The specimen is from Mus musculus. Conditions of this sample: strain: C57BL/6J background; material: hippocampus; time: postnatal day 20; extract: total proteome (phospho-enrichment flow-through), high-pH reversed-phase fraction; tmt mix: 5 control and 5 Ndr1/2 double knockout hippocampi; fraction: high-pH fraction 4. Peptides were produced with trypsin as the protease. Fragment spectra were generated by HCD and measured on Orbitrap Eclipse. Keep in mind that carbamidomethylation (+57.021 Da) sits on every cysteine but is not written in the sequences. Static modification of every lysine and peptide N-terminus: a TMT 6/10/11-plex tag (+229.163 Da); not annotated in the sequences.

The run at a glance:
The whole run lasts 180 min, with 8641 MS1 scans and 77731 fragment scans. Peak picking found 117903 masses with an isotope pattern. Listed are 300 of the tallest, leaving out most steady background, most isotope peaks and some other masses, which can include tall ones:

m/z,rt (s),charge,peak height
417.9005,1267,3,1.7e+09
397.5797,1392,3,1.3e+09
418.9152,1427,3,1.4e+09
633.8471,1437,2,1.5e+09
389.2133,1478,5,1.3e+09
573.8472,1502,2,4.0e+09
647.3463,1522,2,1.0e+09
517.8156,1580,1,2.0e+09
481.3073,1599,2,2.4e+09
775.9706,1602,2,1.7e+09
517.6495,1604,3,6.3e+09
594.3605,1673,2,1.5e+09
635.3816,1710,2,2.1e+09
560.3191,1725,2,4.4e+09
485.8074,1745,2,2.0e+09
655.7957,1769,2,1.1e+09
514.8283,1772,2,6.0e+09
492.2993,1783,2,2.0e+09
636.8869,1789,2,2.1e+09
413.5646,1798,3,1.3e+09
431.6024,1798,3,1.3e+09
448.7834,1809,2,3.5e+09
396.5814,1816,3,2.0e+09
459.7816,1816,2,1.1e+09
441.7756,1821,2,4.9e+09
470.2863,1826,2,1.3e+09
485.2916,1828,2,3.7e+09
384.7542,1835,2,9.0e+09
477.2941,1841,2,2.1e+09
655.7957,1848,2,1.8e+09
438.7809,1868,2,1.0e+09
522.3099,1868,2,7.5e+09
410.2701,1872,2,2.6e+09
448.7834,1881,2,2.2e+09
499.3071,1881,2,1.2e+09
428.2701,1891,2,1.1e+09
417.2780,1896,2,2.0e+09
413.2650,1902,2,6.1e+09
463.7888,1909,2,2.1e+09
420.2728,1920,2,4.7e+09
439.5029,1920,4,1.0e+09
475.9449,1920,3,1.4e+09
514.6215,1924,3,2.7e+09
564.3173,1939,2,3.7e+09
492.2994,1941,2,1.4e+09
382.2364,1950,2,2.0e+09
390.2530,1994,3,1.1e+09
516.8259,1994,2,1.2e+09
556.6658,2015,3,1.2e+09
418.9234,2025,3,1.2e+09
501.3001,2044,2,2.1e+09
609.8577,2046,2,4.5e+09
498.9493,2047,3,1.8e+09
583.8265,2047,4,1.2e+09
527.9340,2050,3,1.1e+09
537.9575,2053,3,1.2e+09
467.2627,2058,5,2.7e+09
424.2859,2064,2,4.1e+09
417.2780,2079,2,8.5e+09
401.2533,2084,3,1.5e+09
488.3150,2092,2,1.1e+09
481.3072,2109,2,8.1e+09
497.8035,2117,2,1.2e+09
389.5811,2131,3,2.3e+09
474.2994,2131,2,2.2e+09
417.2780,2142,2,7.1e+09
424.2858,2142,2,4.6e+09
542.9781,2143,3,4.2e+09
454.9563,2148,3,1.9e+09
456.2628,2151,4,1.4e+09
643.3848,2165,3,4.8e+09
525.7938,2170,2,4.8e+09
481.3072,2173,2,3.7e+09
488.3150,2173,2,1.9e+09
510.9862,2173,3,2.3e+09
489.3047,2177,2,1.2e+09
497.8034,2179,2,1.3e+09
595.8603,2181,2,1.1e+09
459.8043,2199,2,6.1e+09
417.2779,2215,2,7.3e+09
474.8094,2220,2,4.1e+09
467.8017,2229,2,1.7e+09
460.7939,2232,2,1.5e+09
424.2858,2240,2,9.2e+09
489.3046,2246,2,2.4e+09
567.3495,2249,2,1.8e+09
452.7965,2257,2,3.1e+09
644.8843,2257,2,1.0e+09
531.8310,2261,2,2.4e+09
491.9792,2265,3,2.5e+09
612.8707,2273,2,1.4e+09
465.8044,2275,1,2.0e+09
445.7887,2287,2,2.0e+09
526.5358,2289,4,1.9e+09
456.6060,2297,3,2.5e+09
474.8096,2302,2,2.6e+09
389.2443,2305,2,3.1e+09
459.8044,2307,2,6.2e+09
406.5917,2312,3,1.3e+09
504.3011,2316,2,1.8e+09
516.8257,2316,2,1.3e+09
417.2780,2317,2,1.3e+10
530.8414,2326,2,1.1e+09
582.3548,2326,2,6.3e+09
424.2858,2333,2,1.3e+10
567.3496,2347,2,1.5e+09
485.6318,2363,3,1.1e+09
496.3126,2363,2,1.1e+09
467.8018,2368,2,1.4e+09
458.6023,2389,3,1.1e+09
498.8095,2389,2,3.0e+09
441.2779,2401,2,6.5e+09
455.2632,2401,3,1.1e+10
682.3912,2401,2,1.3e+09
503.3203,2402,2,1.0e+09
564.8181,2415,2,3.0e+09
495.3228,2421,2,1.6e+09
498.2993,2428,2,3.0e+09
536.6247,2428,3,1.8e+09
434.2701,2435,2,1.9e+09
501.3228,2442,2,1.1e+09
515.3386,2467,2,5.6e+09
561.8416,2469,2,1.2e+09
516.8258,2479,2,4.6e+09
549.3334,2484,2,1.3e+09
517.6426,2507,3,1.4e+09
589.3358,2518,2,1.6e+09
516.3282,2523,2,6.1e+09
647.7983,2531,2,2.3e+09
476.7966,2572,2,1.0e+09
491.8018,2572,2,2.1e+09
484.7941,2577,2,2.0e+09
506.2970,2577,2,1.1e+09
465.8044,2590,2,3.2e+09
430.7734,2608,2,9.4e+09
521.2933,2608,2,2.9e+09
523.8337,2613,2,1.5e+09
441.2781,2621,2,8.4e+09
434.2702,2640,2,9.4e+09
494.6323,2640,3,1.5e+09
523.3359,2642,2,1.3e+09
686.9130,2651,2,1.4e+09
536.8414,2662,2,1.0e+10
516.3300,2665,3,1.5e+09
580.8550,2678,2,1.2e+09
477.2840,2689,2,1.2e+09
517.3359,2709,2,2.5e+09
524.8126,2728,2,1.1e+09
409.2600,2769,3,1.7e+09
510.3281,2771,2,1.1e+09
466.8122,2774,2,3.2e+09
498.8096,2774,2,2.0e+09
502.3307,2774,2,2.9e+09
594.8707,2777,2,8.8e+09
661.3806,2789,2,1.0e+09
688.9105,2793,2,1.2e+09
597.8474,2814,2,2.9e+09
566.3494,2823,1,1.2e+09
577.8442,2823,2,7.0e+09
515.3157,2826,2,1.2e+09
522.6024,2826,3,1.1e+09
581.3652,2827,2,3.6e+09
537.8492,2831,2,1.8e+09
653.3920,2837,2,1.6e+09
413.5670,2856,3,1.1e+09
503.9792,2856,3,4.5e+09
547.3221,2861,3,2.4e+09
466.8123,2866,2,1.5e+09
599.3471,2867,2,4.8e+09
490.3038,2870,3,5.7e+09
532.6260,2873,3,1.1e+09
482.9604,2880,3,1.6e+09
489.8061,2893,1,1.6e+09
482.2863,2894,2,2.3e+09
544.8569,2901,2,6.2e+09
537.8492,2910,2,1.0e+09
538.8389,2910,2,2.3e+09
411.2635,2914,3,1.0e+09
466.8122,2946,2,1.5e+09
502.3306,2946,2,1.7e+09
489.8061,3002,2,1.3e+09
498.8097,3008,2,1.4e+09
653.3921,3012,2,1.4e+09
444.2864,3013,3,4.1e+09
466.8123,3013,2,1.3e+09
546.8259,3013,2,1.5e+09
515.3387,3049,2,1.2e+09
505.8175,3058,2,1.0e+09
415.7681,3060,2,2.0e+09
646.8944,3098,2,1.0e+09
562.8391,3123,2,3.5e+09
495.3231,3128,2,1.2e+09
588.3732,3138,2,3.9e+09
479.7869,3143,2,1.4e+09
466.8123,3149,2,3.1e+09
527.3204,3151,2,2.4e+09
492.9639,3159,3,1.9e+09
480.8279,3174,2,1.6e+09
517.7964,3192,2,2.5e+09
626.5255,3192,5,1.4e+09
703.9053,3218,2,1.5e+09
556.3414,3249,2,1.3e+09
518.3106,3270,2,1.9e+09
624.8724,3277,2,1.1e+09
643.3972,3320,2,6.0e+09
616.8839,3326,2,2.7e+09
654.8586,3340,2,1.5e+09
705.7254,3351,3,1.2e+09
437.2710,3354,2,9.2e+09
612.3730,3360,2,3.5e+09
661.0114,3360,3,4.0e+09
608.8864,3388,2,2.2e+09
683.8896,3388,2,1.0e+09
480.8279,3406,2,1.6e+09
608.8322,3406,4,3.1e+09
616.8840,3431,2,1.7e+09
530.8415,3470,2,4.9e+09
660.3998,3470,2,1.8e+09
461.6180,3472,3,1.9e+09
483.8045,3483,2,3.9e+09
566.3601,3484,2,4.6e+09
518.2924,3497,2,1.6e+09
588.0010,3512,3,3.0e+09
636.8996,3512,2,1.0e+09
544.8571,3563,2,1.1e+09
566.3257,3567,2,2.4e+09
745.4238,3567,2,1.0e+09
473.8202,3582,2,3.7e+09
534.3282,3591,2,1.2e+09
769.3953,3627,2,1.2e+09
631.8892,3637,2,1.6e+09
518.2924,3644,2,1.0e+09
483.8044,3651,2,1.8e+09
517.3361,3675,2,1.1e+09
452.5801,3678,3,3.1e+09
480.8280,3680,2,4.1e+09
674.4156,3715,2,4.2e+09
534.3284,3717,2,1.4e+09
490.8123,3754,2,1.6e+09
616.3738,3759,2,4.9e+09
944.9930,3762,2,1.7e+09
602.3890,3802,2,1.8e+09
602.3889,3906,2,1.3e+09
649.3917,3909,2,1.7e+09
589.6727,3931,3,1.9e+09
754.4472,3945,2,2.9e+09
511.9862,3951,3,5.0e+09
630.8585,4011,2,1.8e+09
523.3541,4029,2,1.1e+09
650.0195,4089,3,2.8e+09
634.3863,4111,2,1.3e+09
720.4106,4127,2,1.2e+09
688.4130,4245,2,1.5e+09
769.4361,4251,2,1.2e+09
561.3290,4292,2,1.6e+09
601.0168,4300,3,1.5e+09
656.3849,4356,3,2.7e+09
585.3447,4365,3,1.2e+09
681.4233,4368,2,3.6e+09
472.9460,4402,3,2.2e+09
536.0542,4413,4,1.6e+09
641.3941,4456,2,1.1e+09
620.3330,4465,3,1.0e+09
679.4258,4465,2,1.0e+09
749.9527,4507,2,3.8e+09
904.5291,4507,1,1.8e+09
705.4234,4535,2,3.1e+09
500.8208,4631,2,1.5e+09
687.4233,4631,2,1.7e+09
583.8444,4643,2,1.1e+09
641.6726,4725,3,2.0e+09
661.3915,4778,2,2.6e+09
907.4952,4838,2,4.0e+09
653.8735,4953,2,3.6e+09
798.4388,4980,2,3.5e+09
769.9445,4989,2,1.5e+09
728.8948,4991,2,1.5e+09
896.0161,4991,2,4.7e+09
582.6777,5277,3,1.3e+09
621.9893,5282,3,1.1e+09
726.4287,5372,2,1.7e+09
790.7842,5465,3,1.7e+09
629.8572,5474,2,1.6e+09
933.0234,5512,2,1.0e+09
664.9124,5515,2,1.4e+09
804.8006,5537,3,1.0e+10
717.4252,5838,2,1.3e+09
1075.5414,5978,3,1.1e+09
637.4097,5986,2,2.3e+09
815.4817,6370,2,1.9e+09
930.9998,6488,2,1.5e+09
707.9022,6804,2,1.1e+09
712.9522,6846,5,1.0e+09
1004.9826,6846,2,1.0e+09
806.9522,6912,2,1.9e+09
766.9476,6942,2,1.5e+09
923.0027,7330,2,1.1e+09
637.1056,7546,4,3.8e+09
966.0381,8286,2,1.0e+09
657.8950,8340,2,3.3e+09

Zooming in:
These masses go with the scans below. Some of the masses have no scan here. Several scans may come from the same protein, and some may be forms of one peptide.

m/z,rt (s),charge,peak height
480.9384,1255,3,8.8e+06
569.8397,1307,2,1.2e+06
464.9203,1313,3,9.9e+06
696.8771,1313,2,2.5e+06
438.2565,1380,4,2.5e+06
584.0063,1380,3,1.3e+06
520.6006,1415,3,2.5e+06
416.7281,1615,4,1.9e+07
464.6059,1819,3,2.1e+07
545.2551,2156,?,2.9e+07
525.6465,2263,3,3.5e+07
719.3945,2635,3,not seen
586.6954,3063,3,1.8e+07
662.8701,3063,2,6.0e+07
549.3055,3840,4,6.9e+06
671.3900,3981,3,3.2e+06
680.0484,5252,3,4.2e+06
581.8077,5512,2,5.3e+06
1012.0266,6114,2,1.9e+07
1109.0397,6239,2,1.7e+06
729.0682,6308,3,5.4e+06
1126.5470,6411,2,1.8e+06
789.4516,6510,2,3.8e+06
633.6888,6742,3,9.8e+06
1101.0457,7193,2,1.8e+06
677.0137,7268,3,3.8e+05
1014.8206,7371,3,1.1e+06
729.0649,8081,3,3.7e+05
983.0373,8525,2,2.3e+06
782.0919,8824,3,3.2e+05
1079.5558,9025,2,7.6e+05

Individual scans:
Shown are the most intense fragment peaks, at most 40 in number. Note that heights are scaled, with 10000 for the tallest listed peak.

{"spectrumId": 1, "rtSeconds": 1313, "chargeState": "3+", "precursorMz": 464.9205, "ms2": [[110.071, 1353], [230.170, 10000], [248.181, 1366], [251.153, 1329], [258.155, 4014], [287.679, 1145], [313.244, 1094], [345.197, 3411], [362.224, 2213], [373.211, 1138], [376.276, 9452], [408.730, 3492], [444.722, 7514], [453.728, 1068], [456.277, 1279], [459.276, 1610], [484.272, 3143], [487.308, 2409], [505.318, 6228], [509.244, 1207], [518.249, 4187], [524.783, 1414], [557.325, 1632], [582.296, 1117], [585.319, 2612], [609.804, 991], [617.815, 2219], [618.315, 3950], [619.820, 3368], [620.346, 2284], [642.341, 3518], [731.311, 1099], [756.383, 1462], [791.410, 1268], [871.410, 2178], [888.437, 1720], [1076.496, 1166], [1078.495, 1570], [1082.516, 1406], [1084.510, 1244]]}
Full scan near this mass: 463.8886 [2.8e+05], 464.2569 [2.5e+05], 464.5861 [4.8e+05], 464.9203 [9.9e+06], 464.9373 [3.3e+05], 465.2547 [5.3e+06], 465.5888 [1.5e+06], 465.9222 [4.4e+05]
Peptide call: DRTGNDEK
Probability: 99%
Marked peaks:
- tag ion, 230.170
- y1+, 376.276
- b6++, 444.722
- y2+, 505.318
- internal RT, 258.155
- b4-NH3+, 642.341
- b1+, 345.197
- b2-NH3+, 484.272
- b3-NH3+, 585.319
- y2-H2O+, 487.308
- y3+, 620.346
- b6-NH3+, 871.410
- b6+, 888.437
- b5-NH3+, 756.383
- y7++, 524.783
- b2++, 251.153
- y5+, 791.410
- b7++, 509.244

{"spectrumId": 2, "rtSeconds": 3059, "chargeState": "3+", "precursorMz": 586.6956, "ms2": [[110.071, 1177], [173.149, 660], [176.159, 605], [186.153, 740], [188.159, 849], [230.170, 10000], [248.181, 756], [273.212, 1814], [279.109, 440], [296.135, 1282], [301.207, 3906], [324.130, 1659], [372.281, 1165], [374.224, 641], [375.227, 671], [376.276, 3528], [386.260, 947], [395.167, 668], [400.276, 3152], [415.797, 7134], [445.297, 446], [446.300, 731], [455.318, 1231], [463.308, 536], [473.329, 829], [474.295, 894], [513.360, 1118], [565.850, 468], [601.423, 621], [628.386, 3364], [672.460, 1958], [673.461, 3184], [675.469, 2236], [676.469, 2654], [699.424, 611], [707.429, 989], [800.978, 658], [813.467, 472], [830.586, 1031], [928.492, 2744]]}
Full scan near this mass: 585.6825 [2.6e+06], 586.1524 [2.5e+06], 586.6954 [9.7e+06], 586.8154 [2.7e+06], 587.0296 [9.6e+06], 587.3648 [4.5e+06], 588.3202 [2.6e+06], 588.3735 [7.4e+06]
Peptide call: AVLDANDPKK
Probability: 99%
Marked peaks:
- tag ion, 230.170
- y3++, 415.797
- b1+, 301.207
- y1+, 376.276
- b4+, 628.386
- b2+, 400.276
- b7+, 928.492
- a1+, 273.212
- internal PK, 455.318
- a2+, 372.281
- b3+, 513.360
- y3+, 830.586
- b5+, 699.424
- b6+, 813.467
- y6++, 565.850

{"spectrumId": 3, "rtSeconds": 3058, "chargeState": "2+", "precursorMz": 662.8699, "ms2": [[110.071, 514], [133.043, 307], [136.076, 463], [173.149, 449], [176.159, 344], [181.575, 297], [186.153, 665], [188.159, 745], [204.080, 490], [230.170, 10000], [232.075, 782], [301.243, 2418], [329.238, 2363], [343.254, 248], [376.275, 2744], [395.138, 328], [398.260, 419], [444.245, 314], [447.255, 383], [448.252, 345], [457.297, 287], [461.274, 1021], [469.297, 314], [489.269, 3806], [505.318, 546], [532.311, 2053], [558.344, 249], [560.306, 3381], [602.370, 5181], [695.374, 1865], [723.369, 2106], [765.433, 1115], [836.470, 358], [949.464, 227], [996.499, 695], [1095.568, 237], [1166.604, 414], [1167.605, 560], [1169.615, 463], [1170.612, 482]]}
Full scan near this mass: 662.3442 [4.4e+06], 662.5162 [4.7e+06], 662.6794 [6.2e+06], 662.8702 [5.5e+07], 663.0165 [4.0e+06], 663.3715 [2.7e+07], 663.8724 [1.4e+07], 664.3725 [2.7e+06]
Peptide call: VCAYPEK
Probability: 99%
Marked peaks:
- tag ion, 230.170
- y3+, 602.370
- b2+, 489.269
- b3+, 560.306
- y1+, 376.275
- a1+, 301.243
- b1+, 329.238
- b4+, 723.369
- a3+, 532.311
- a4+, 695.374
- y4+, 765.433
- a2+, 461.274
- internal CA, 232.075
- y6+, 996.499
- y2+, 505.318
- internal CA-CO, 204.080
- imm(Y), 136.076
- y5+, 836.470
- internal CAY, 395.138
- imm(C(cam)), 133.043
- b6+, 949.464

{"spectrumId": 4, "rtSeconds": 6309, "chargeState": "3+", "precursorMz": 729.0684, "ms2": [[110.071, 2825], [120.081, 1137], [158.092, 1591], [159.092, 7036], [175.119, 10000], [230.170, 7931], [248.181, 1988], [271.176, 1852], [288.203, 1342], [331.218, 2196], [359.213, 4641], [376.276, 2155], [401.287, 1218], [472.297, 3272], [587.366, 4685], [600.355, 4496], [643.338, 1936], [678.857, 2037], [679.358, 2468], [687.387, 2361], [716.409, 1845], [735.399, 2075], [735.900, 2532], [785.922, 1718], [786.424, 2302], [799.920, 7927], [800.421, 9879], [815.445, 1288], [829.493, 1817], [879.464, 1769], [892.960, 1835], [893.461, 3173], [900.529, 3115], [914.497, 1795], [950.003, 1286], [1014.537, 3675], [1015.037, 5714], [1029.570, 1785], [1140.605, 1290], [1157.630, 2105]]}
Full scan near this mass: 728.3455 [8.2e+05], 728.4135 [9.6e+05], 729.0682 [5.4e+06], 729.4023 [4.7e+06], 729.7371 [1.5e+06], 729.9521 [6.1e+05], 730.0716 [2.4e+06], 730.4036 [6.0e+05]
Peptide call: ELQSQGRQEALEWLIR
Probability: 99%
Marked peaks:
- y1+, 175.119
- b12++ M+1, 800.421
- tag ion, 230.170
- b12++, 799.920
- imm(W), 159.092
- y4+, 587.366
- b1+, 359.213
- b3+, 600.355
- b2+, 472.297
- b13++ M+1, 893.461
- y7+, 900.529
- b11++ M+1, 735.900
- b10++ M+1, 679.358
- b4+, 687.387
- a1+, 331.218
- y9+, 1157.630
- b11++, 735.399
- b10++, 678.857
- b9++, 643.338
- y2-NH3+, 271.176
- y5+, 716.409
- b13++, 892.960
- y6+, 829.493
- y8+, 1029.570
- y1-NH3+, 158.092
- y2+, 288.203
- y9-NH3+, 1140.605
- b5+, 815.445
- y3+, 401.287

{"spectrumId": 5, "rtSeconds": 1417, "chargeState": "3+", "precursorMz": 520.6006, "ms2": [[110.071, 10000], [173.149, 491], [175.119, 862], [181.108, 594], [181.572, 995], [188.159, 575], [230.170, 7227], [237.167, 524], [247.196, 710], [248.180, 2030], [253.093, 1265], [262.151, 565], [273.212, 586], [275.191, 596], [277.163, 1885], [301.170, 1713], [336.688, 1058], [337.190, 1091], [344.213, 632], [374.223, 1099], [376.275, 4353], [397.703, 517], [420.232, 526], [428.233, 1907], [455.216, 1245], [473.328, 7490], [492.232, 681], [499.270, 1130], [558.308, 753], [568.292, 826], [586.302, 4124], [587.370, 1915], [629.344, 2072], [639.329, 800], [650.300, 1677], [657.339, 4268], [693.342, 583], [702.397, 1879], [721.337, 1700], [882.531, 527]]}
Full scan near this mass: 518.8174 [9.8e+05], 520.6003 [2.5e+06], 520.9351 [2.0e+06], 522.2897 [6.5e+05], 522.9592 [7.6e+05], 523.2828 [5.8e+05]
Peptide call: M(+15.99)DASAHDNPK
Probability: 99%
Marked peaks:
- imm(H), 110.071
- y2+, 473.328
- tag ion, 230.170
- y1+, 376.275
- b5-CH4SO+, 657.339
- b4-CH4SO+, 586.302
- y3+, 587.370
- b2-CH4SO+, 428.233
- y4+, 702.397
- b5+, 721.337
- b4+, 650.300
- internal HD, 253.093
- y7++, 499.270
- b2+, 492.232
- a5+, 693.342
- y5++, 420.232
- y2++, 237.167

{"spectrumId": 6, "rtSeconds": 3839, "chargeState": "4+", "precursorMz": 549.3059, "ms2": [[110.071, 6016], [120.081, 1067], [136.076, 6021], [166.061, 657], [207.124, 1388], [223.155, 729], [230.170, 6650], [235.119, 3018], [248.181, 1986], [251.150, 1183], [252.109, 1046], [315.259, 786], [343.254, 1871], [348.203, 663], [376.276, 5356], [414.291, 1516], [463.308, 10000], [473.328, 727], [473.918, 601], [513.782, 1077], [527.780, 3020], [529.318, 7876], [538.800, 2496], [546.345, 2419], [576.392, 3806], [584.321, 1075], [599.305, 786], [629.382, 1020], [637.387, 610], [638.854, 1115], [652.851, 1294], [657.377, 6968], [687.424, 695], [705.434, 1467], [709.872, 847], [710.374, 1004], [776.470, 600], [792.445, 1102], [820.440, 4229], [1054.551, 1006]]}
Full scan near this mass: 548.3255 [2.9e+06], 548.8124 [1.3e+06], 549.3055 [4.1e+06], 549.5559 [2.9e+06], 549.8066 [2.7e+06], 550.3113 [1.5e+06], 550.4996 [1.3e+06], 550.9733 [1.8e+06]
Peptide call: LADQYPHLHNAELSK
Probability: 99%
Marked peaks:
- y2+, 463.308
- b3+, 529.318
- b4+, 657.377
- tag ion, 230.170
- imm(Y), 136.076
- imm(H), 110.071
- y1+, 376.276
- b5+, 820.440
- y3+, 576.392
- b7++, 527.780
- internal PH, 235.119
- b1+, 343.254
- b2+, 414.291
- y4+, 705.434
- internal PH-CO, 207.124
- b9++, 652.851
- internal HL, 251.150
- a5+, 792.445
- b8++, 584.321
- internal HN, 252.109
- a4+, 629.382
- b7+, 1054.551
- b10++ M+1, 710.374
- b10++, 709.872
- internal PHLHN, 599.305
- a1+, 315.259
- y2-H2O++, 223.155
- y4-H2O+, 687.424
- internal PHL, 348.203
- y5+, 776.470

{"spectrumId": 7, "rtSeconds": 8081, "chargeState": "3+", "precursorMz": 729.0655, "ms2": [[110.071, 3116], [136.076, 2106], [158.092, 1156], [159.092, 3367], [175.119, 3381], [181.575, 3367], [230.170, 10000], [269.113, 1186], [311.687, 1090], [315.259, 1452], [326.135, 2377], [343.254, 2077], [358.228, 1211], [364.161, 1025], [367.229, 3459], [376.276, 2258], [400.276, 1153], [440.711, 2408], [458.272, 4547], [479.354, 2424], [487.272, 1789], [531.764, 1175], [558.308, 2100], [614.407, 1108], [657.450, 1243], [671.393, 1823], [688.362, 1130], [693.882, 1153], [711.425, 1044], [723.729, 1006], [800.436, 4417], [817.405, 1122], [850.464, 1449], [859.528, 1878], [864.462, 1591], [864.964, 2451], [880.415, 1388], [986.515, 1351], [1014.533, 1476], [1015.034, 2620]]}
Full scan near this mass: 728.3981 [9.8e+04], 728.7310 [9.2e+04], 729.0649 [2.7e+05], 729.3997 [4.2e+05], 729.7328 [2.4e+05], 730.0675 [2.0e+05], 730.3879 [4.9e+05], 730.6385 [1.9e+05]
Peptide call: QEALEWLIRETEPVSR
Probability: 99%
Marked peaks:
- tag ion, 230.170
- y4+, 458.272
- b5+, 800.436
- y1+, 175.119
- imm(W), 159.092
- b12++ M+1, 864.964
- b3+, 558.308
- b4+, 671.393
- b2+, 487.272
- b12++, 864.462
- b6+, 986.515
- b1+, 358.228
- y1-NH3+, 158.092
- y6+, 688.362
- y7+, 817.405

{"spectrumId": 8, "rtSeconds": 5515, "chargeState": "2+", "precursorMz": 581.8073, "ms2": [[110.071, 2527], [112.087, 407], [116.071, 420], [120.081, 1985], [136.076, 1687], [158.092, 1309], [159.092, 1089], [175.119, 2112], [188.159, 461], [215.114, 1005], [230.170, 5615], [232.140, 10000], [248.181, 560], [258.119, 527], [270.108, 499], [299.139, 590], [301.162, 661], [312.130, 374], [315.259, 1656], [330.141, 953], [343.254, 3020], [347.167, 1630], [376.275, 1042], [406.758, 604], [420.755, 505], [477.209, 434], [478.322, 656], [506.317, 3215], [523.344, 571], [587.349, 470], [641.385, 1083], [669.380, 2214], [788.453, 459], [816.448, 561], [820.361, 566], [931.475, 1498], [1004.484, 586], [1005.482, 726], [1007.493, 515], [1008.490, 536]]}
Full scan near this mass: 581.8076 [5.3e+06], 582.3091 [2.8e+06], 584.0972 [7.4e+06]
Peptide call: LYYFN(+0.98)GR
Probability: 99%
Marked peaks:
- y2+, 232.140
- tag ion, 230.170
- b2+, 506.317
- b1+, 343.254
- b3+, 669.380
- y1+, 175.119
- imm(F), 120.081
- imm(Y), 136.076
- a1+, 315.259
- y3+, 347.167
- b5+, 931.475
- y1-NH3+, 158.092
- a3+, 641.385
- y2-NH3+, 215.114
- y3-NH3+, 330.141
- a2+, 478.322
- y6+, 820.361
- b4+, 816.448
- a4+, 788.453
- y4-NH3+, 477.209
- imm(R-NH3), 112.087

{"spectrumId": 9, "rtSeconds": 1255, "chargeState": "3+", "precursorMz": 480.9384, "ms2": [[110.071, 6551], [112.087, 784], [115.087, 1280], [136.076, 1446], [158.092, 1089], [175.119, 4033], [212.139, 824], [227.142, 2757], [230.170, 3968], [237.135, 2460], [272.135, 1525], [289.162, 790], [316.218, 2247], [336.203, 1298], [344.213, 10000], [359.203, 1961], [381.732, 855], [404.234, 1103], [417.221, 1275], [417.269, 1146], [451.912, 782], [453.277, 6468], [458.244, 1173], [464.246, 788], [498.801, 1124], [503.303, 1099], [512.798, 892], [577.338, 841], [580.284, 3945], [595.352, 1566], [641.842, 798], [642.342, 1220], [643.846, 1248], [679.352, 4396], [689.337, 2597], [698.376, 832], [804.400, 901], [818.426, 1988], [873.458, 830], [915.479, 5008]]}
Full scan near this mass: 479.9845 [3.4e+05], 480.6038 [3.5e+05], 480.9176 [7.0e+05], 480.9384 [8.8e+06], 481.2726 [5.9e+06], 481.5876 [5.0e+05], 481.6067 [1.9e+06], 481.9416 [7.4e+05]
Peptide call: NHPR(+28.03)VYQNR
Probability: 80%
Marked peaks:
- b1+, 344.213
- imm(H), 110.071
- a2+, 453.277
- y5+, 679.352
- y1+, 175.119
- tag ion, 230.170
- y4+, 580.284
- a1+, 316.218
- y2-NH3+, 272.135
- imm(Y), 136.076
- y3+, 417.221
- y1-NH3+, 158.092
- b6++, 512.798
- b4++, 381.732
- y2+, 289.162
- b2-NH3+, 464.246
- imm(R-NH3), 112.087

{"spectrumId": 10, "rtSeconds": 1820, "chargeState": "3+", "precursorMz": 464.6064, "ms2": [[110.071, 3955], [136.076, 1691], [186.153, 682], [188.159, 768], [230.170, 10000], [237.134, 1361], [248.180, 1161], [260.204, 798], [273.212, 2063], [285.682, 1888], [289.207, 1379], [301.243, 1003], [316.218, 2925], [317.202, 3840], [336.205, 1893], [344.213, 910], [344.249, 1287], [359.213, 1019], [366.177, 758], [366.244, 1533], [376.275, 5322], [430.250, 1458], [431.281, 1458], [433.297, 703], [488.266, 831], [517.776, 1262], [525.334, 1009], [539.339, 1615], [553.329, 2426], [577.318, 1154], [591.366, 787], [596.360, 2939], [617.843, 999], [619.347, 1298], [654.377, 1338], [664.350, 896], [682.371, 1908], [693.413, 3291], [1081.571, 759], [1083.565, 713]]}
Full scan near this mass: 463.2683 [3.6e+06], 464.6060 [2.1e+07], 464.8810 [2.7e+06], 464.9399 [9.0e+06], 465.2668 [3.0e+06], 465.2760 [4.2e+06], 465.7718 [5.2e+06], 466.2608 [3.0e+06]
Peptide call: SPREPGYK
Probability: 99%
Marked peaks:
- tag ion, 230.170
- y1+, 376.275
- b1+, 317.202
- y4+, 693.413
- y3+, 596.360
- b3-NH3+, 553.329
- b4-NH3+, 682.371
- b3++, 285.682
- imm(Y), 136.076
- y2+, 539.339
- a1+, 289.207

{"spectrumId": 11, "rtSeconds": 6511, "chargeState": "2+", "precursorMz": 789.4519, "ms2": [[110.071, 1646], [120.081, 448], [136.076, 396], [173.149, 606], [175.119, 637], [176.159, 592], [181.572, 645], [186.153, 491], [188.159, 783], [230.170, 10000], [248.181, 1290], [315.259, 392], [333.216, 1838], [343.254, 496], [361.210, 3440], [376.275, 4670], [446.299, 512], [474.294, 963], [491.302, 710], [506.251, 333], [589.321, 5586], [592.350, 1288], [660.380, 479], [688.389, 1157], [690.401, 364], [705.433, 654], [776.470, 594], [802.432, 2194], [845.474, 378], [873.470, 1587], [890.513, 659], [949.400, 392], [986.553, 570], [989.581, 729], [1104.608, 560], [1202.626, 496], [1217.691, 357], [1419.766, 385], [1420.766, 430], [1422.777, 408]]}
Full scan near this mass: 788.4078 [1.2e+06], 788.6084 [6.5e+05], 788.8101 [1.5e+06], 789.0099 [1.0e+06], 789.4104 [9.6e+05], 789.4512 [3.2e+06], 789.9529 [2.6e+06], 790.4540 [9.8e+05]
Peptide call: MIDVNALTDK
Probability: 99%
Marked peaks:
- tag ion, 230.170
- b3+, 589.321
- y1+, 376.275
- b1+, 361.210
- b5+, 802.432
- a1+, 333.216
- b6+, 873.470
- y3+, 592.350
- b4+, 688.389
- b2+, 474.294
- y7+, 989.581
- y2+, 491.302
- y6+, 890.513
- y4+, 705.433
- y5+, 776.470
- b7+, 986.553
- y8+, 1104.608
- a2+, 446.299
- b9+, 1202.626
- a6+, 845.474
- y9+, 1217.691

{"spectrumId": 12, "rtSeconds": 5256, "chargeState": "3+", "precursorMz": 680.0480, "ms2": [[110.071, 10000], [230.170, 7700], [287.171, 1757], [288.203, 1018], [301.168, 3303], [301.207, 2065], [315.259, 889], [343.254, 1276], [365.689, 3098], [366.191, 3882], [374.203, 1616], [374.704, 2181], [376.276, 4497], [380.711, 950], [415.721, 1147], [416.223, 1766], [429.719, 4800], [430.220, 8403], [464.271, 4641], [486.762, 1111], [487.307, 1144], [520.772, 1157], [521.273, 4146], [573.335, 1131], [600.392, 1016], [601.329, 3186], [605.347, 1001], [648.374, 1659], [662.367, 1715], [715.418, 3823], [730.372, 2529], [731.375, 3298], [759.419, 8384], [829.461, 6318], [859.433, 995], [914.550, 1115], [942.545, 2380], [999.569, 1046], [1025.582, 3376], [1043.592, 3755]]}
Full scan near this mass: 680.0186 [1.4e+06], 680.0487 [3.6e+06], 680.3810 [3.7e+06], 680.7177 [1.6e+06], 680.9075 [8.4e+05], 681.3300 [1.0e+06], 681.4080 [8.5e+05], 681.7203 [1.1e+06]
Peptide call: IGSLDNITHVPGGGN(+0.98)K
Probability: 95%
Marked peaks:
- imm(H), 110.071
- y6+, 759.419
- tag ion, 230.170
- b6+, 829.461
- y1+, 376.276
- b5+, 715.418
- b8+, 1043.592
- b8-H2O+, 1025.582
- b7+, 942.545
- y5+, 662.367
- b1+, 343.254
- b3+, 487.307
- a7+, 914.550
- b4+, 600.392
- y4+, 605.347
- a1+, 315.259

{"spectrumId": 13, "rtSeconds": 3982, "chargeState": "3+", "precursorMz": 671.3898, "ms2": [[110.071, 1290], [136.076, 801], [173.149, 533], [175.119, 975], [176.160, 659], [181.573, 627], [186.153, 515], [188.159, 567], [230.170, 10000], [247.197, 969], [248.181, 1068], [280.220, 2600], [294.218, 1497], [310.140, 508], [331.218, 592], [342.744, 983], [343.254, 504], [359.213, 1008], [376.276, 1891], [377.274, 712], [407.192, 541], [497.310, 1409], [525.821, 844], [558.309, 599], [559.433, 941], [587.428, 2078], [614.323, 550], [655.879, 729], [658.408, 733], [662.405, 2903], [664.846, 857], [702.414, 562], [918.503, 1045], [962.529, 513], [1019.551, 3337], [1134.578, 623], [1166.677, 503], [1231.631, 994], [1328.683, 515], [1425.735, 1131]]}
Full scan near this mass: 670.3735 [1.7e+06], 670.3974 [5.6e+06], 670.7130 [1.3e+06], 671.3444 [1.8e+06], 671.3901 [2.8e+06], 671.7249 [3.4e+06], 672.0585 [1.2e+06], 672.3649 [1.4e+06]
Peptide call: KPPPDGPYVEVVRT
Probability: 99%
Marked peaks:
- tag ion, 230.170
- y9+, 1019.551
- b1+, 587.428
- b1++, 294.218
- b5++, 497.310
- y13+, 1425.735
- y11+, 1231.631
- b2++, 342.744
- a1+, 559.433
- y12++, 664.846
- b6++, 525.821
- imm(Y), 136.076
- b8++, 655.879
- y10+, 1134.578
- y6+, 702.414
- internal PPPD, 407.192
- y12+, 1328.683
- y8+, 962.529
- internal PPD, 310.140

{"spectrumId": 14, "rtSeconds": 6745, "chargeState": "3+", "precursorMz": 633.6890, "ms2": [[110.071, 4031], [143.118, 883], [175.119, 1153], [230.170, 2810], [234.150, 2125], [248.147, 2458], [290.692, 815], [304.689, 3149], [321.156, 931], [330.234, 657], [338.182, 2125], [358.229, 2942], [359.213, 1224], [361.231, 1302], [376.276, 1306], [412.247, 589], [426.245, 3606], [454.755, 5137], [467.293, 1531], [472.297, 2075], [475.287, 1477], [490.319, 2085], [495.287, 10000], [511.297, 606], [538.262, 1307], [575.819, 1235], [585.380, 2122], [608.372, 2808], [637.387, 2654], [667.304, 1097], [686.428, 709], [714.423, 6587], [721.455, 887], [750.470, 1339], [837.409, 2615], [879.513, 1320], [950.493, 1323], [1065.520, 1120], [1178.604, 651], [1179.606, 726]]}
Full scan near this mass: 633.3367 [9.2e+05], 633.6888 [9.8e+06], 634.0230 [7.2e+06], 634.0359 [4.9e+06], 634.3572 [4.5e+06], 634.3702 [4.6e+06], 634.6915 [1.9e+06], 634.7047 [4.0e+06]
Peptide call: QHLLLDLGLEAEYR
Probability: 99%
Marked peaks:
- b2+, 495.287
- imm(H), 110.071
- b3++, 304.689
- b1+, 358.229
- tag ion, 230.170
- b3+, 608.372
- y7+, 837.409
- b2++, 248.147
- y2+, 338.182
- a2+, 467.293
- b6++, 475.287
- y8+, 950.493
- y4+, 538.262
- b4++, 361.231
- y1+, 175.119
- y9+, 1065.520
- y5+, 667.304
- y2-NH3+, 321.156
- b4+, 721.455
- y10+ M+1, 1179.606
- a1+, 330.234
- y10+, 1178.604
Likely co-fragmented peptide: EIIEHGIELFNK/3 at m/z 634.04, with y1+ 376.276, b2+ 472.297, y2+ 490.319, b3+ 585.380, y3+ 637.387, b4+ 714.423, y4+ 750.470, y5+ 879.513

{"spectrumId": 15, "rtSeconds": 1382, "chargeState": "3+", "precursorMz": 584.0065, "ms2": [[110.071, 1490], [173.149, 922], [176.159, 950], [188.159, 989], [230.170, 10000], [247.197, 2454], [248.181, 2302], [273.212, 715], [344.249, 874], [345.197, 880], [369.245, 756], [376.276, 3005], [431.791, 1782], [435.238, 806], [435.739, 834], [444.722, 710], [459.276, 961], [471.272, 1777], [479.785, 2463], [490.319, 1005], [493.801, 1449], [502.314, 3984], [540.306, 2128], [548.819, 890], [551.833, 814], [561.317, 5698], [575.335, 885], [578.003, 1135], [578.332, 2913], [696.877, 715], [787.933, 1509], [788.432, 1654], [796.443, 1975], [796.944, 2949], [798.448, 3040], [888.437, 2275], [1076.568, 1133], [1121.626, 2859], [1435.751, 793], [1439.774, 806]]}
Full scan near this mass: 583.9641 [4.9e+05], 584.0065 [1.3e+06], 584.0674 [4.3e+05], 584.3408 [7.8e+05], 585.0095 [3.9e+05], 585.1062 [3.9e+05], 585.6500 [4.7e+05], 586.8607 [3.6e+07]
Compared with scan 1, this peptide measures about 357.26 Da heavier. Recurring here: scan 1's b1+, b6+, b6++ and y1+.
Peptide call: DRTGNDEKK
Probability: 90%
Marked peaks:
- tag ion, 230.170
- y1+, 376.276
- precursor-NH3+++, 578.332
- b6+, 888.437
- y3++, 431.791
- precursor-H2O+++, 578.003
- b1+, 345.197
- b6++, 444.722

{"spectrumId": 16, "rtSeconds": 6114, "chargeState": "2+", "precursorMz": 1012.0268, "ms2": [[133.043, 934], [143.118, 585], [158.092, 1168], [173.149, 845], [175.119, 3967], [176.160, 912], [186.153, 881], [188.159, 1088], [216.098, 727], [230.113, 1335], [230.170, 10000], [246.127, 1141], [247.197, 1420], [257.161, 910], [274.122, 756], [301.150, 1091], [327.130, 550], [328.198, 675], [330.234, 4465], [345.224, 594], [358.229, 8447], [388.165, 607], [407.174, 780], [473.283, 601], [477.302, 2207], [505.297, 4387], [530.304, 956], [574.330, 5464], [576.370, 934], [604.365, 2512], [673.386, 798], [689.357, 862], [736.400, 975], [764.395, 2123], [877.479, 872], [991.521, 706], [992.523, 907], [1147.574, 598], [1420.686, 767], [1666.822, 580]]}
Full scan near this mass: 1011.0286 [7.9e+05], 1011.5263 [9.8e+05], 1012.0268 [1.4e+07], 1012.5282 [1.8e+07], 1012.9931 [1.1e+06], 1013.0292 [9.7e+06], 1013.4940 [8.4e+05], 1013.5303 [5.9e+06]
Peptide call: QFVCINTLEDTQAVR
Probability: 99%
Marked peaks:
- tag ion, 230.170
- b1+, 358.229
- y5+, 574.330
- a1+, 330.234
- b2+, 505.297
- y1+, 175.119
- b3+, 604.365
- a2+, 477.302
- b4+, 764.395
- internal TQ, 230.113
- y1-NH3+, 158.092
- internal CI-CO, 246.127
- internal TQA, 301.150
- a4+, 736.400
- imm(C(cam)), 133.043
- a3+, 576.370
- y2-NH3+, 257.161
- b5+, 877.479
- y6+, 689.357
- internal FVC, 407.174
- internal CI, 274.122
- internal NT, 216.098
- b6+, 991.521
- y3-NH3+, 328.198
- internal CIN, 388.165
- y4+, 473.283
- y3+, 345.224

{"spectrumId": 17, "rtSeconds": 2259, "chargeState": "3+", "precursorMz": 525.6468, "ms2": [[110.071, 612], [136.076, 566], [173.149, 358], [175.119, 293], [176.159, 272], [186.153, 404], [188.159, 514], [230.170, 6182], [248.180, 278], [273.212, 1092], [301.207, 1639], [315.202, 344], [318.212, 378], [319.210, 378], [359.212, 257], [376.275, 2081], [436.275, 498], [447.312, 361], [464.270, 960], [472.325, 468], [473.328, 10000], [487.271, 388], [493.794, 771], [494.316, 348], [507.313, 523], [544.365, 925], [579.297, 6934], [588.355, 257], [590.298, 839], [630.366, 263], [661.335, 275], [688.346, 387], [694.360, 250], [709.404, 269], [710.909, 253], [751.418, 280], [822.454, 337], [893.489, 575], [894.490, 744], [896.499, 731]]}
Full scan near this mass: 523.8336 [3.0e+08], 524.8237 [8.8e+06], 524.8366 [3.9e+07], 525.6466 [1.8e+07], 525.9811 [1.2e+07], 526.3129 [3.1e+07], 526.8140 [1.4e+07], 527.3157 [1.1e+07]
Peptide call: GTSN(+0.98)ATRIPAK
Probability: 80%
Marked peaks:
- tag ion, 230.170
- y1+, 376.275
- y3+, 544.365
- b4+, 590.298
- y2+, 447.312
- b5+, 661.335

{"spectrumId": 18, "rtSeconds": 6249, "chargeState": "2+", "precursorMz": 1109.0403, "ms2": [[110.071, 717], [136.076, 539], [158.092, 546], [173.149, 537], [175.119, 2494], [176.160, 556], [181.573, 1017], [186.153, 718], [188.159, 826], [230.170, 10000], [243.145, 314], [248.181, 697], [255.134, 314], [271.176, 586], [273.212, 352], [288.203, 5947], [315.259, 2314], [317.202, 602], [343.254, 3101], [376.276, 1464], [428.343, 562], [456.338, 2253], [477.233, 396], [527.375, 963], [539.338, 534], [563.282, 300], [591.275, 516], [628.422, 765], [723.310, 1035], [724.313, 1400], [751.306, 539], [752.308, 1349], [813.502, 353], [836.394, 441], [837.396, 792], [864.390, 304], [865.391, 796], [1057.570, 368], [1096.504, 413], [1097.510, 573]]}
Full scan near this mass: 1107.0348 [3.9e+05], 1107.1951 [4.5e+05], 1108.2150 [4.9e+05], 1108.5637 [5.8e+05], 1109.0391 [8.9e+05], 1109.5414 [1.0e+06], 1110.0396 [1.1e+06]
Peptide call: LLATGQEDSSCM(+15.99)LYDIR
Probability: 99%
Marked peaks:
- tag ion, 230.170
- y2+, 288.203
- b1+, 343.254
- y1+, 175.119
- a1+, 315.259
- b2+, 456.338
- b3+, 527.375
- b4+, 628.422
- y2-NH3+, 271.176
- a2+, 428.343
- y1-NH3+, 158.092
- imm(Y), 136.076
- y9-CH4SO+, 1096.504
- b8+, 1057.570
- b6+, 813.502

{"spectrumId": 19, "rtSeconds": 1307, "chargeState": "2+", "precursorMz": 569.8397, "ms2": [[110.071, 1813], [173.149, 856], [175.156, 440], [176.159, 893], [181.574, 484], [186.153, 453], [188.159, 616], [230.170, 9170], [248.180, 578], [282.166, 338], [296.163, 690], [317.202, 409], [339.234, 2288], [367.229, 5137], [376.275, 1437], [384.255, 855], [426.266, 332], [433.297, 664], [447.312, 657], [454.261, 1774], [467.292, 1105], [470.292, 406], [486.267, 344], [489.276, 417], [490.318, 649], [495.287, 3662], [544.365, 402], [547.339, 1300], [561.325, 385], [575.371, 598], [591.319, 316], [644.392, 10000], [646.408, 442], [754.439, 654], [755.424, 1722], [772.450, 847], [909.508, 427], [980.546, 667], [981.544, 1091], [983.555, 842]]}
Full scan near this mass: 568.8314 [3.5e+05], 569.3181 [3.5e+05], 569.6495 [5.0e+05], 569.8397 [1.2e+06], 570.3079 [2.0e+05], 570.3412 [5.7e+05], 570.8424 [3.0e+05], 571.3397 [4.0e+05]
Peptide call: HQPGGGK
Probability: 99%
Marked peaks:
- y5+, 644.392
- tag ion, 230.170
- b1+, 367.229
- b2+, 495.287
- a1+, 339.234
- imm(H), 110.071
- y6-NH3+, 755.424
- y1+, 376.275
- y4+, 547.339
- a2+, 467.292
- y6+, 772.450
- y2+, 433.297
- y3+, 490.318
- precursor-NH3++, 561.325

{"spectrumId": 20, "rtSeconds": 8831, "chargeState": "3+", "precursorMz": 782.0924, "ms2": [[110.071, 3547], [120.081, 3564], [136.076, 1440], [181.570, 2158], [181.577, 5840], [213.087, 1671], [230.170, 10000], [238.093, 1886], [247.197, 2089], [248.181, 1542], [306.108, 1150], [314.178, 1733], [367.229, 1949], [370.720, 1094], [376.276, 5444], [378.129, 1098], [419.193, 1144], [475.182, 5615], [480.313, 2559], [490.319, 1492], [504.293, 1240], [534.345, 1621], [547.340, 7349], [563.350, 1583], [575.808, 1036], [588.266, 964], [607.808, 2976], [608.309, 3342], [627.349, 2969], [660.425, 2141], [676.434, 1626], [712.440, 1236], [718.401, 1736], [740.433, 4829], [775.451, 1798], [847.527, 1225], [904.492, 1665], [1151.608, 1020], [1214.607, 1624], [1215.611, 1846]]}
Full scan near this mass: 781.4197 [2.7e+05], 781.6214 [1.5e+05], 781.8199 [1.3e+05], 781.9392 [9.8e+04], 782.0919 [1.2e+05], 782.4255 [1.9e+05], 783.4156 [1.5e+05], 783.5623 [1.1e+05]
Peptide call: HLM(+15.99)LPDFDLLEDIGNK
Probability: 99%
Marked peaks:
- tag ion, 230.170
- y3+, 547.340
- internal PDFD, 475.182
- y1+, 376.276
- b4+, 740.433
- imm(F), 120.081
- imm(H), 110.071
- b8++ M+1, 608.309
- b8++, 607.808
- b3+, 627.349
- b2+, 480.313
- y4+, 660.425
- b1+, 367.229
- b8+ M+1, 1215.611
- y5+, 775.451
- b3++, 314.178
- internal PD, 213.087
- y6+, 904.492
- b4-CH4SO+, 676.434
- b8+, 1214.607
- b3-CH4SO+, 563.350
- y2+, 490.319
- a4+, 712.440
- internal DFD, 378.129
- b4++, 370.720
- internal PDFDL, 588.266

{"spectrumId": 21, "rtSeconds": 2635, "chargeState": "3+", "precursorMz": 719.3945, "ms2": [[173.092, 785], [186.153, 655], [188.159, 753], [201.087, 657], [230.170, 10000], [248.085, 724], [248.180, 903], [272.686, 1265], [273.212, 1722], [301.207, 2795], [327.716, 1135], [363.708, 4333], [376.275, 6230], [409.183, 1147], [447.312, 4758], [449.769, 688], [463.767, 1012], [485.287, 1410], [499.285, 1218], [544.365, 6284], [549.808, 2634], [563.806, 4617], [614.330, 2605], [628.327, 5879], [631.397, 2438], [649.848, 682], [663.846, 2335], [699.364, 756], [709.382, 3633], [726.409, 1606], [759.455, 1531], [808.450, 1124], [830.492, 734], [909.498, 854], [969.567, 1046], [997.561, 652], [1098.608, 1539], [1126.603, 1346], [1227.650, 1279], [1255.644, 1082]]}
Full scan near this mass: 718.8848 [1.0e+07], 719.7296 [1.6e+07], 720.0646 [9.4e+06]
Peptide call: APRGDVTAEEAAGASPAK
Probability: 99%
Marked peaks:
- tag ion, 230.170
- y3+, 544.365
- y1+, 376.275
- b10++, 628.327
- y2+, 447.312
- b9++, 563.806
- b5++, 363.708
- b5-NH3+, 709.382
- b1+, 301.207
- y4+, 631.397
- b11++, 663.846
- a1+, 273.212
- b5+, 726.409
- a9+, 1098.608
- y6+, 759.455
- b9+, 1126.603
- a10+, 1227.650
- y3++, 272.686
- b8++, 499.285
- b6-NH3+, 808.450
- b10+, 1255.644
- a8+, 969.567
- b7++, 463.767
- b7-NH3+, 909.498
- internal TA, 173.092
- b12++, 699.364
- y7+, 830.492
- internal AE, 201.087
- b8+, 997.561

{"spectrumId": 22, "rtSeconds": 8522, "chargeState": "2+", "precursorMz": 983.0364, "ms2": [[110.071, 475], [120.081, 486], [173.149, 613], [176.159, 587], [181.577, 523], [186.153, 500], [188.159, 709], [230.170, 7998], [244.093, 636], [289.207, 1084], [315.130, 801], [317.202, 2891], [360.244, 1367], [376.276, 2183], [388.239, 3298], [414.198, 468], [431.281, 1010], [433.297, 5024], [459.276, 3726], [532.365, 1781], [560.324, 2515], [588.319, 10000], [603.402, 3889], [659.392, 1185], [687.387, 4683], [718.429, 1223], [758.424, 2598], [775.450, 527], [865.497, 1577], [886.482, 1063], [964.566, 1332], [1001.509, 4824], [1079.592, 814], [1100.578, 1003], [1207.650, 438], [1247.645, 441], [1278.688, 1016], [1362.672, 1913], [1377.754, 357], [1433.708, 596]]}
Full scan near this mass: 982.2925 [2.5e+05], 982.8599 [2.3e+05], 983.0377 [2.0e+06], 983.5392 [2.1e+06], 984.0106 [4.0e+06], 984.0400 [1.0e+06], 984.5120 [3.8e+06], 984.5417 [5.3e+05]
Peptide call: SAAEVAQDVFDAVGK
Probability: 99%
Marked peaks:
- b4+, 588.319
- tag ion, 230.170
- y2+, 433.297
- b8+, 1001.509
- b5+, 687.387
- y4+, 603.402
- b3+, 459.276
- b2+, 388.239
- b1+, 317.202
- b6+, 758.424
- a4+, 560.324
- y1+, 376.276
- b11+, 1362.672
- y3+, 532.365
- y6+, 865.497
- a2+, 360.244
- y7+, 964.566
- y5+, 718.429
- a5+, 659.392
- a1+, 289.207
- b7+, 886.482
- y10+, 1278.688
- a3+, 431.281
- b9+, 1100.578
- y8+, 1079.592
- internal AQD, 315.130
- internal QD, 244.093
- b12+, 1433.708
- imm(F), 120.081
- internal VAQD, 414.198
- b10+, 1247.645
- y9+, 1207.650
- y11+, 1377.754

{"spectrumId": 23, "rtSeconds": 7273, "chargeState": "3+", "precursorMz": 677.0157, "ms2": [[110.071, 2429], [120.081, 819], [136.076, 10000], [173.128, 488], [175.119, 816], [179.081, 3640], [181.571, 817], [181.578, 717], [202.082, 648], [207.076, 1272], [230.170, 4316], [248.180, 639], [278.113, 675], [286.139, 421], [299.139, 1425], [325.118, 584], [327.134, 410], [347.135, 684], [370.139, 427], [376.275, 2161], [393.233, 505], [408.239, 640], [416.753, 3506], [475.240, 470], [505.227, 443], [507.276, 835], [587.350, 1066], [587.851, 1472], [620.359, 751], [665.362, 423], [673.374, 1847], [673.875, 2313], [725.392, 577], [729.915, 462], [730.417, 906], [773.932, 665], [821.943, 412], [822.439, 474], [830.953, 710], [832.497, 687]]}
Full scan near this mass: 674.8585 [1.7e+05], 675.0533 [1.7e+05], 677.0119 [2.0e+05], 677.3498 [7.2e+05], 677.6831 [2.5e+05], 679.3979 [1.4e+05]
Peptide call: no peptide assigned

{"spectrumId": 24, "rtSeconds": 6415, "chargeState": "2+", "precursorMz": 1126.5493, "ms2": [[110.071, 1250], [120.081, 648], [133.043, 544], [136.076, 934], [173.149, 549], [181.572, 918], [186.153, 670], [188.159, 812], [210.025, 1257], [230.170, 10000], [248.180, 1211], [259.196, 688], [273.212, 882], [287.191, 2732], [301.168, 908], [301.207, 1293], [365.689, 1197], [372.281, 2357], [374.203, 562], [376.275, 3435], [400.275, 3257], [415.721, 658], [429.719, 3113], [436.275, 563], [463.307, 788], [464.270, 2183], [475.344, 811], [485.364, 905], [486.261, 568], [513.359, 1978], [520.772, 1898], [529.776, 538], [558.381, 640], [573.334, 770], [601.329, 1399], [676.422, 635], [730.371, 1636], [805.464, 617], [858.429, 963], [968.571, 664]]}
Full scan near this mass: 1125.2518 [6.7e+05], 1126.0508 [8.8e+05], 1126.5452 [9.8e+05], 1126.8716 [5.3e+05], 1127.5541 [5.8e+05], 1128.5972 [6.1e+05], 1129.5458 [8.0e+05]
Peptide call: GLLYECCVEFCQSK picked at isotope +1
Probability: 98%
Marked peaks:
- tag ion, 230.170
- y1+, 376.275
- b2+, 400.275
- b1+, 287.191
- a2+, 372.281
- b3+, 513.359
- imm(Y), 136.076
- a3+, 485.364
- y2+, 463.307
- a1+, 259.196
- imm(F), 120.081
- b4+, 676.422
- b5+, 805.464
- imm(C(cam)), 133.043

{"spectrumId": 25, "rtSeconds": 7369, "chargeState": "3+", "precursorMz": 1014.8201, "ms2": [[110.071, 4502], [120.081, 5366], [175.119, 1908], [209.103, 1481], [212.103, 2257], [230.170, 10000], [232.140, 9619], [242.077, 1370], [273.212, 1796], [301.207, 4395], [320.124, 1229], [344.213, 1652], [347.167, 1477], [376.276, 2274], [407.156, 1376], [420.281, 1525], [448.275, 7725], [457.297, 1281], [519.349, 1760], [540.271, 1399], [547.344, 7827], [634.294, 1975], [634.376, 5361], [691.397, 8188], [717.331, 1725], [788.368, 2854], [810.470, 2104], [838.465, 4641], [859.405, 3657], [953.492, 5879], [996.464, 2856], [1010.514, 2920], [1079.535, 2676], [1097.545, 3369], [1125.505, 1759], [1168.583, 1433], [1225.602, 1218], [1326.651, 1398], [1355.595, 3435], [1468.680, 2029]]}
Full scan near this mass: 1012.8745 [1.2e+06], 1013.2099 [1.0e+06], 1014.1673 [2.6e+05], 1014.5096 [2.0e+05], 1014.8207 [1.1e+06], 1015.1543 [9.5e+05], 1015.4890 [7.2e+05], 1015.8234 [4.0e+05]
Peptide call: AFVSGFDGSAGTAIITEEHAAM(+15.99)WTDGR
Probability: 99%
Marked peaks:
- tag ion, 230.170
- y2+, 232.140
- b5+, 691.397
- b3+, 547.344
- b2+, 448.275
- b7+, 953.492
- imm(F), 120.081
- b4+, 634.376
- b6+, 838.465
- imm(H), 110.071
- b1+, 301.207
- y8-CH4SO+, 859.405
- y12-CH4SO+, 1355.595
- b9+, 1097.545
- b8+, 1010.514
- y9-CH4SO+, 996.464
- y7-CH4SO+, 788.368
- b9-H2O+, 1079.535
- a6+, 810.470
- y13-CH4SO+, 1468.680
- y5+, 634.294
- y1+, 175.119
- a1+, 273.212
- a3+, 519.349
- y10-CH4SO+, 1125.505
- y6-CH4SO+, 717.331
- a2+, 420.281
- internal HA, 209.103
- y3+, 347.167
- b10+, 1168.583
- b12+, 1326.651
- internal SGFD, 407.156
- internal GFD, 320.124
- b11+, 1225.602

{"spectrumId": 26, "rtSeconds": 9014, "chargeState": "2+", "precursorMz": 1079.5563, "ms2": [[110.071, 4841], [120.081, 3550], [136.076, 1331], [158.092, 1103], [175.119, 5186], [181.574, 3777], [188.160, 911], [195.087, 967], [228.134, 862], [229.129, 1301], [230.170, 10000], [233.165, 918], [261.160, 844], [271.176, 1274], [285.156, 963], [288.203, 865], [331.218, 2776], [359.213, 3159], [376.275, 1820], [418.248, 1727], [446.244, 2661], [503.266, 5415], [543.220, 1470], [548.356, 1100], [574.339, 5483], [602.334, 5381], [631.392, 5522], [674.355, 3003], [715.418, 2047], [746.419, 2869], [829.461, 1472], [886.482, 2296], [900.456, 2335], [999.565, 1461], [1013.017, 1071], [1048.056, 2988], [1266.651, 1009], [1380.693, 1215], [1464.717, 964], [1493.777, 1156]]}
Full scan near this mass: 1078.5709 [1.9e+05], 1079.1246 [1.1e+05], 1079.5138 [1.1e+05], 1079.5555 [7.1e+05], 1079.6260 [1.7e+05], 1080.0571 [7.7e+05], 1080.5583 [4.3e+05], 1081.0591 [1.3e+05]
Peptide call: ESGVINGLFSDDM(+15.99)LFLR
Probability: 99%
Marked peaks:
- tag ion, 230.170
- y5-CH4SO+, 631.392
- a4+, 574.339
- b3+, 503.266
- b4+, 602.334
- y1+, 175.119
- imm(F), 120.081
- b1+, 359.213
- y6-CH4SO+, 746.419
- a1+, 331.218
- b2+, 446.244
- y16++, 900.456
- b7+, 886.482
- b5+, 715.418
- a2+, 418.248
- b6+, 829.461
- b8+, 999.565
- y2-NH3+, 271.176
- y1-NH3+, 158.092
- y4+, 548.356
- internal ING, 285.156
- internal LF-CO, 233.165
- y2+, 288.203
- internal IN, 228.134
- internal LF, 261.160

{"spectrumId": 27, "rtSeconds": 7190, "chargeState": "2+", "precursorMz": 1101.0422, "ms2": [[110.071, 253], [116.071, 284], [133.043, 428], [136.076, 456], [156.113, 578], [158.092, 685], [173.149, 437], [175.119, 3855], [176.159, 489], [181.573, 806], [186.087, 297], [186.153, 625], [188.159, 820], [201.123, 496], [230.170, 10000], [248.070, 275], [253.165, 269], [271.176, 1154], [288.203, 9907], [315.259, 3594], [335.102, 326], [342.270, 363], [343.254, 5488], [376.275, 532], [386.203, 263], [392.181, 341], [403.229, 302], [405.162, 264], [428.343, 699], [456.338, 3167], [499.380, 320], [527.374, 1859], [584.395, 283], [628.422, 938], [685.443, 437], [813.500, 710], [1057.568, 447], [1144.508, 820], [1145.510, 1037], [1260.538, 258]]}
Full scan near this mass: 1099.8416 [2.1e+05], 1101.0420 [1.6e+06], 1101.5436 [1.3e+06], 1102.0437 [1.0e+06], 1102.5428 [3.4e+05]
Against scan 18, this peptide measures about 16.00 Da lighter. The peaks in common include scan 18's b1+, b2+, b3+, b4+, b6+, b8+, y1+ and y2+.
Peptide call: LLATGQEDSSCMLYDIR
Probability: 99%
Marked peaks:
- tag ion, 230.170
- y2+, 288.203
- b1+, 343.254
- y1+, 175.119
- a1+, 315.259
- b2+, 456.338
- b3+, 527.374
- y2-NH3+, 271.176
- y9+ M+1, 1145.510
- b4+, 628.422
- y9+, 1144.508
- b6+, 813.500
- a2+, 428.343
- y1-NH3+, 158.092
- imm(Y), 136.076
- b8+, 1057.568
- b5+, 685.443
- imm(C(cam)), 133.043
- internal LYD, 392.181
- internal SSC, 335.102
- a3+, 499.380
- y3+, 403.229
- internal GQ, 186.087
- internal SC, 248.070
- internal CML, 405.162
- y3-NH3+, 386.203

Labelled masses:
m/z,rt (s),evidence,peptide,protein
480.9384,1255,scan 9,NHPR(+28.03)VYQNR (uncertain),"Thrap3, if the peptide is right"
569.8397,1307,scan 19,HQPGGGK,Mapt
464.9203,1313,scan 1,DRTGNDEK,Mapt
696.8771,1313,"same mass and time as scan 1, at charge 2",DRTGNDEK,Mapt
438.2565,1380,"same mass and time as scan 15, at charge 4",DRTGNDEKK,Mapt
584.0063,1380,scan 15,DRTGNDEKK,Mapt
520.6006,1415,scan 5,M(+15.99)DASAHDNPK,Wdr47
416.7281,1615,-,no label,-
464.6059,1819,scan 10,SPREPGYK,Thrap3
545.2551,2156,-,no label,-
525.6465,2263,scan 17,GTSN(+0.98)ATRIPAK (uncertain),"Mapt, if the peptide is right"
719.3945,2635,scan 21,APRGDVTAEEAAGASPAK,Marcksl1
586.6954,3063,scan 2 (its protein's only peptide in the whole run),AVLDANDPKK,Nsdhl (rests on one peptide)
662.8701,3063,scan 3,VCAYPEK,Wdr47
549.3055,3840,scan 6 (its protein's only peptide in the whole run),LADQYPHLHNAELSK,Sox10 (or a close relative) (rests on one peptide)
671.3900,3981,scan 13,KPPPDGPYVEVVRT,Gsta4
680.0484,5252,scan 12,IGSLDNITHVPGGGN(+0.98)K,Mapt
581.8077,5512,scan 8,LYYFN(+0.98)GR,Gsta4
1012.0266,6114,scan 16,QFVCINTLEDTQAVR,Wdr47
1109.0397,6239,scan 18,LLATGQEDSSCM(+15.99)LYDIR,Wdr47
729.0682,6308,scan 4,ELQSQGRQEALEWLIR,Xpnpep1
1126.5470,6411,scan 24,GLLYECCVEFCQSK picked at isotope +1,Wdr47
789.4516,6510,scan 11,MIDVNALTDK,Xpnpep1
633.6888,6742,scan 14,QHLLLDLGLEAEYR,Xpnpep1
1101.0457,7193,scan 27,LLATGQEDSSCMLYDIR,Wdr47
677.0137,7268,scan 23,no label,-
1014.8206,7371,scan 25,AFVSGFDGSAGTAIITEEHAAM(+15.99)WTDGR,Xpnpep1
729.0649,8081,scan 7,QEALEWLIRETEPVSR,Xpnpep1
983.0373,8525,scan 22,SAAEVAQDVFDAVGK,Dhrs7b
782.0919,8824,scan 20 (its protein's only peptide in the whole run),HLM(+15.99)LPDFDLLEDIGNK,Xrcc5 (rests on one peptide)
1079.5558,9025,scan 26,ESGVINGLFSDDM(+15.99)LFLR,Wdr47

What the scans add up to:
- Scans 1, 12, 15 and 19: 4 peptides of Microtubule-associated protein tau (Mapt, P10637). These scans cover residues 357-365, 560-566 and 646-661 of its 733 residues. Scan 17 may belong here too.
- Scans 3, 5, 16, 18, 24, 26 and 27: 6 peptides of WD repeat-containing protein 47 (Wdr47, Q8CGF6). These scans cover residues 37-53, 201-214, 597-611, 633-649 and 815-831 of its 920 residues.
- Scans 4, 7, 11, 14 and 25: 5 peptides of Xaa-Pro aminopeptidase 1 (Xpnpep1, Q6P1B1). These scans cover residues 51-77, 249-262, 571-580 and 599-621 of its 623 residues.
- Scans 8 and 13: 2 peptides of Glutathione S-transferase A4 (Gsta4, P24472). These scans cover residues 7-13 and 205-218 of its 222 residues.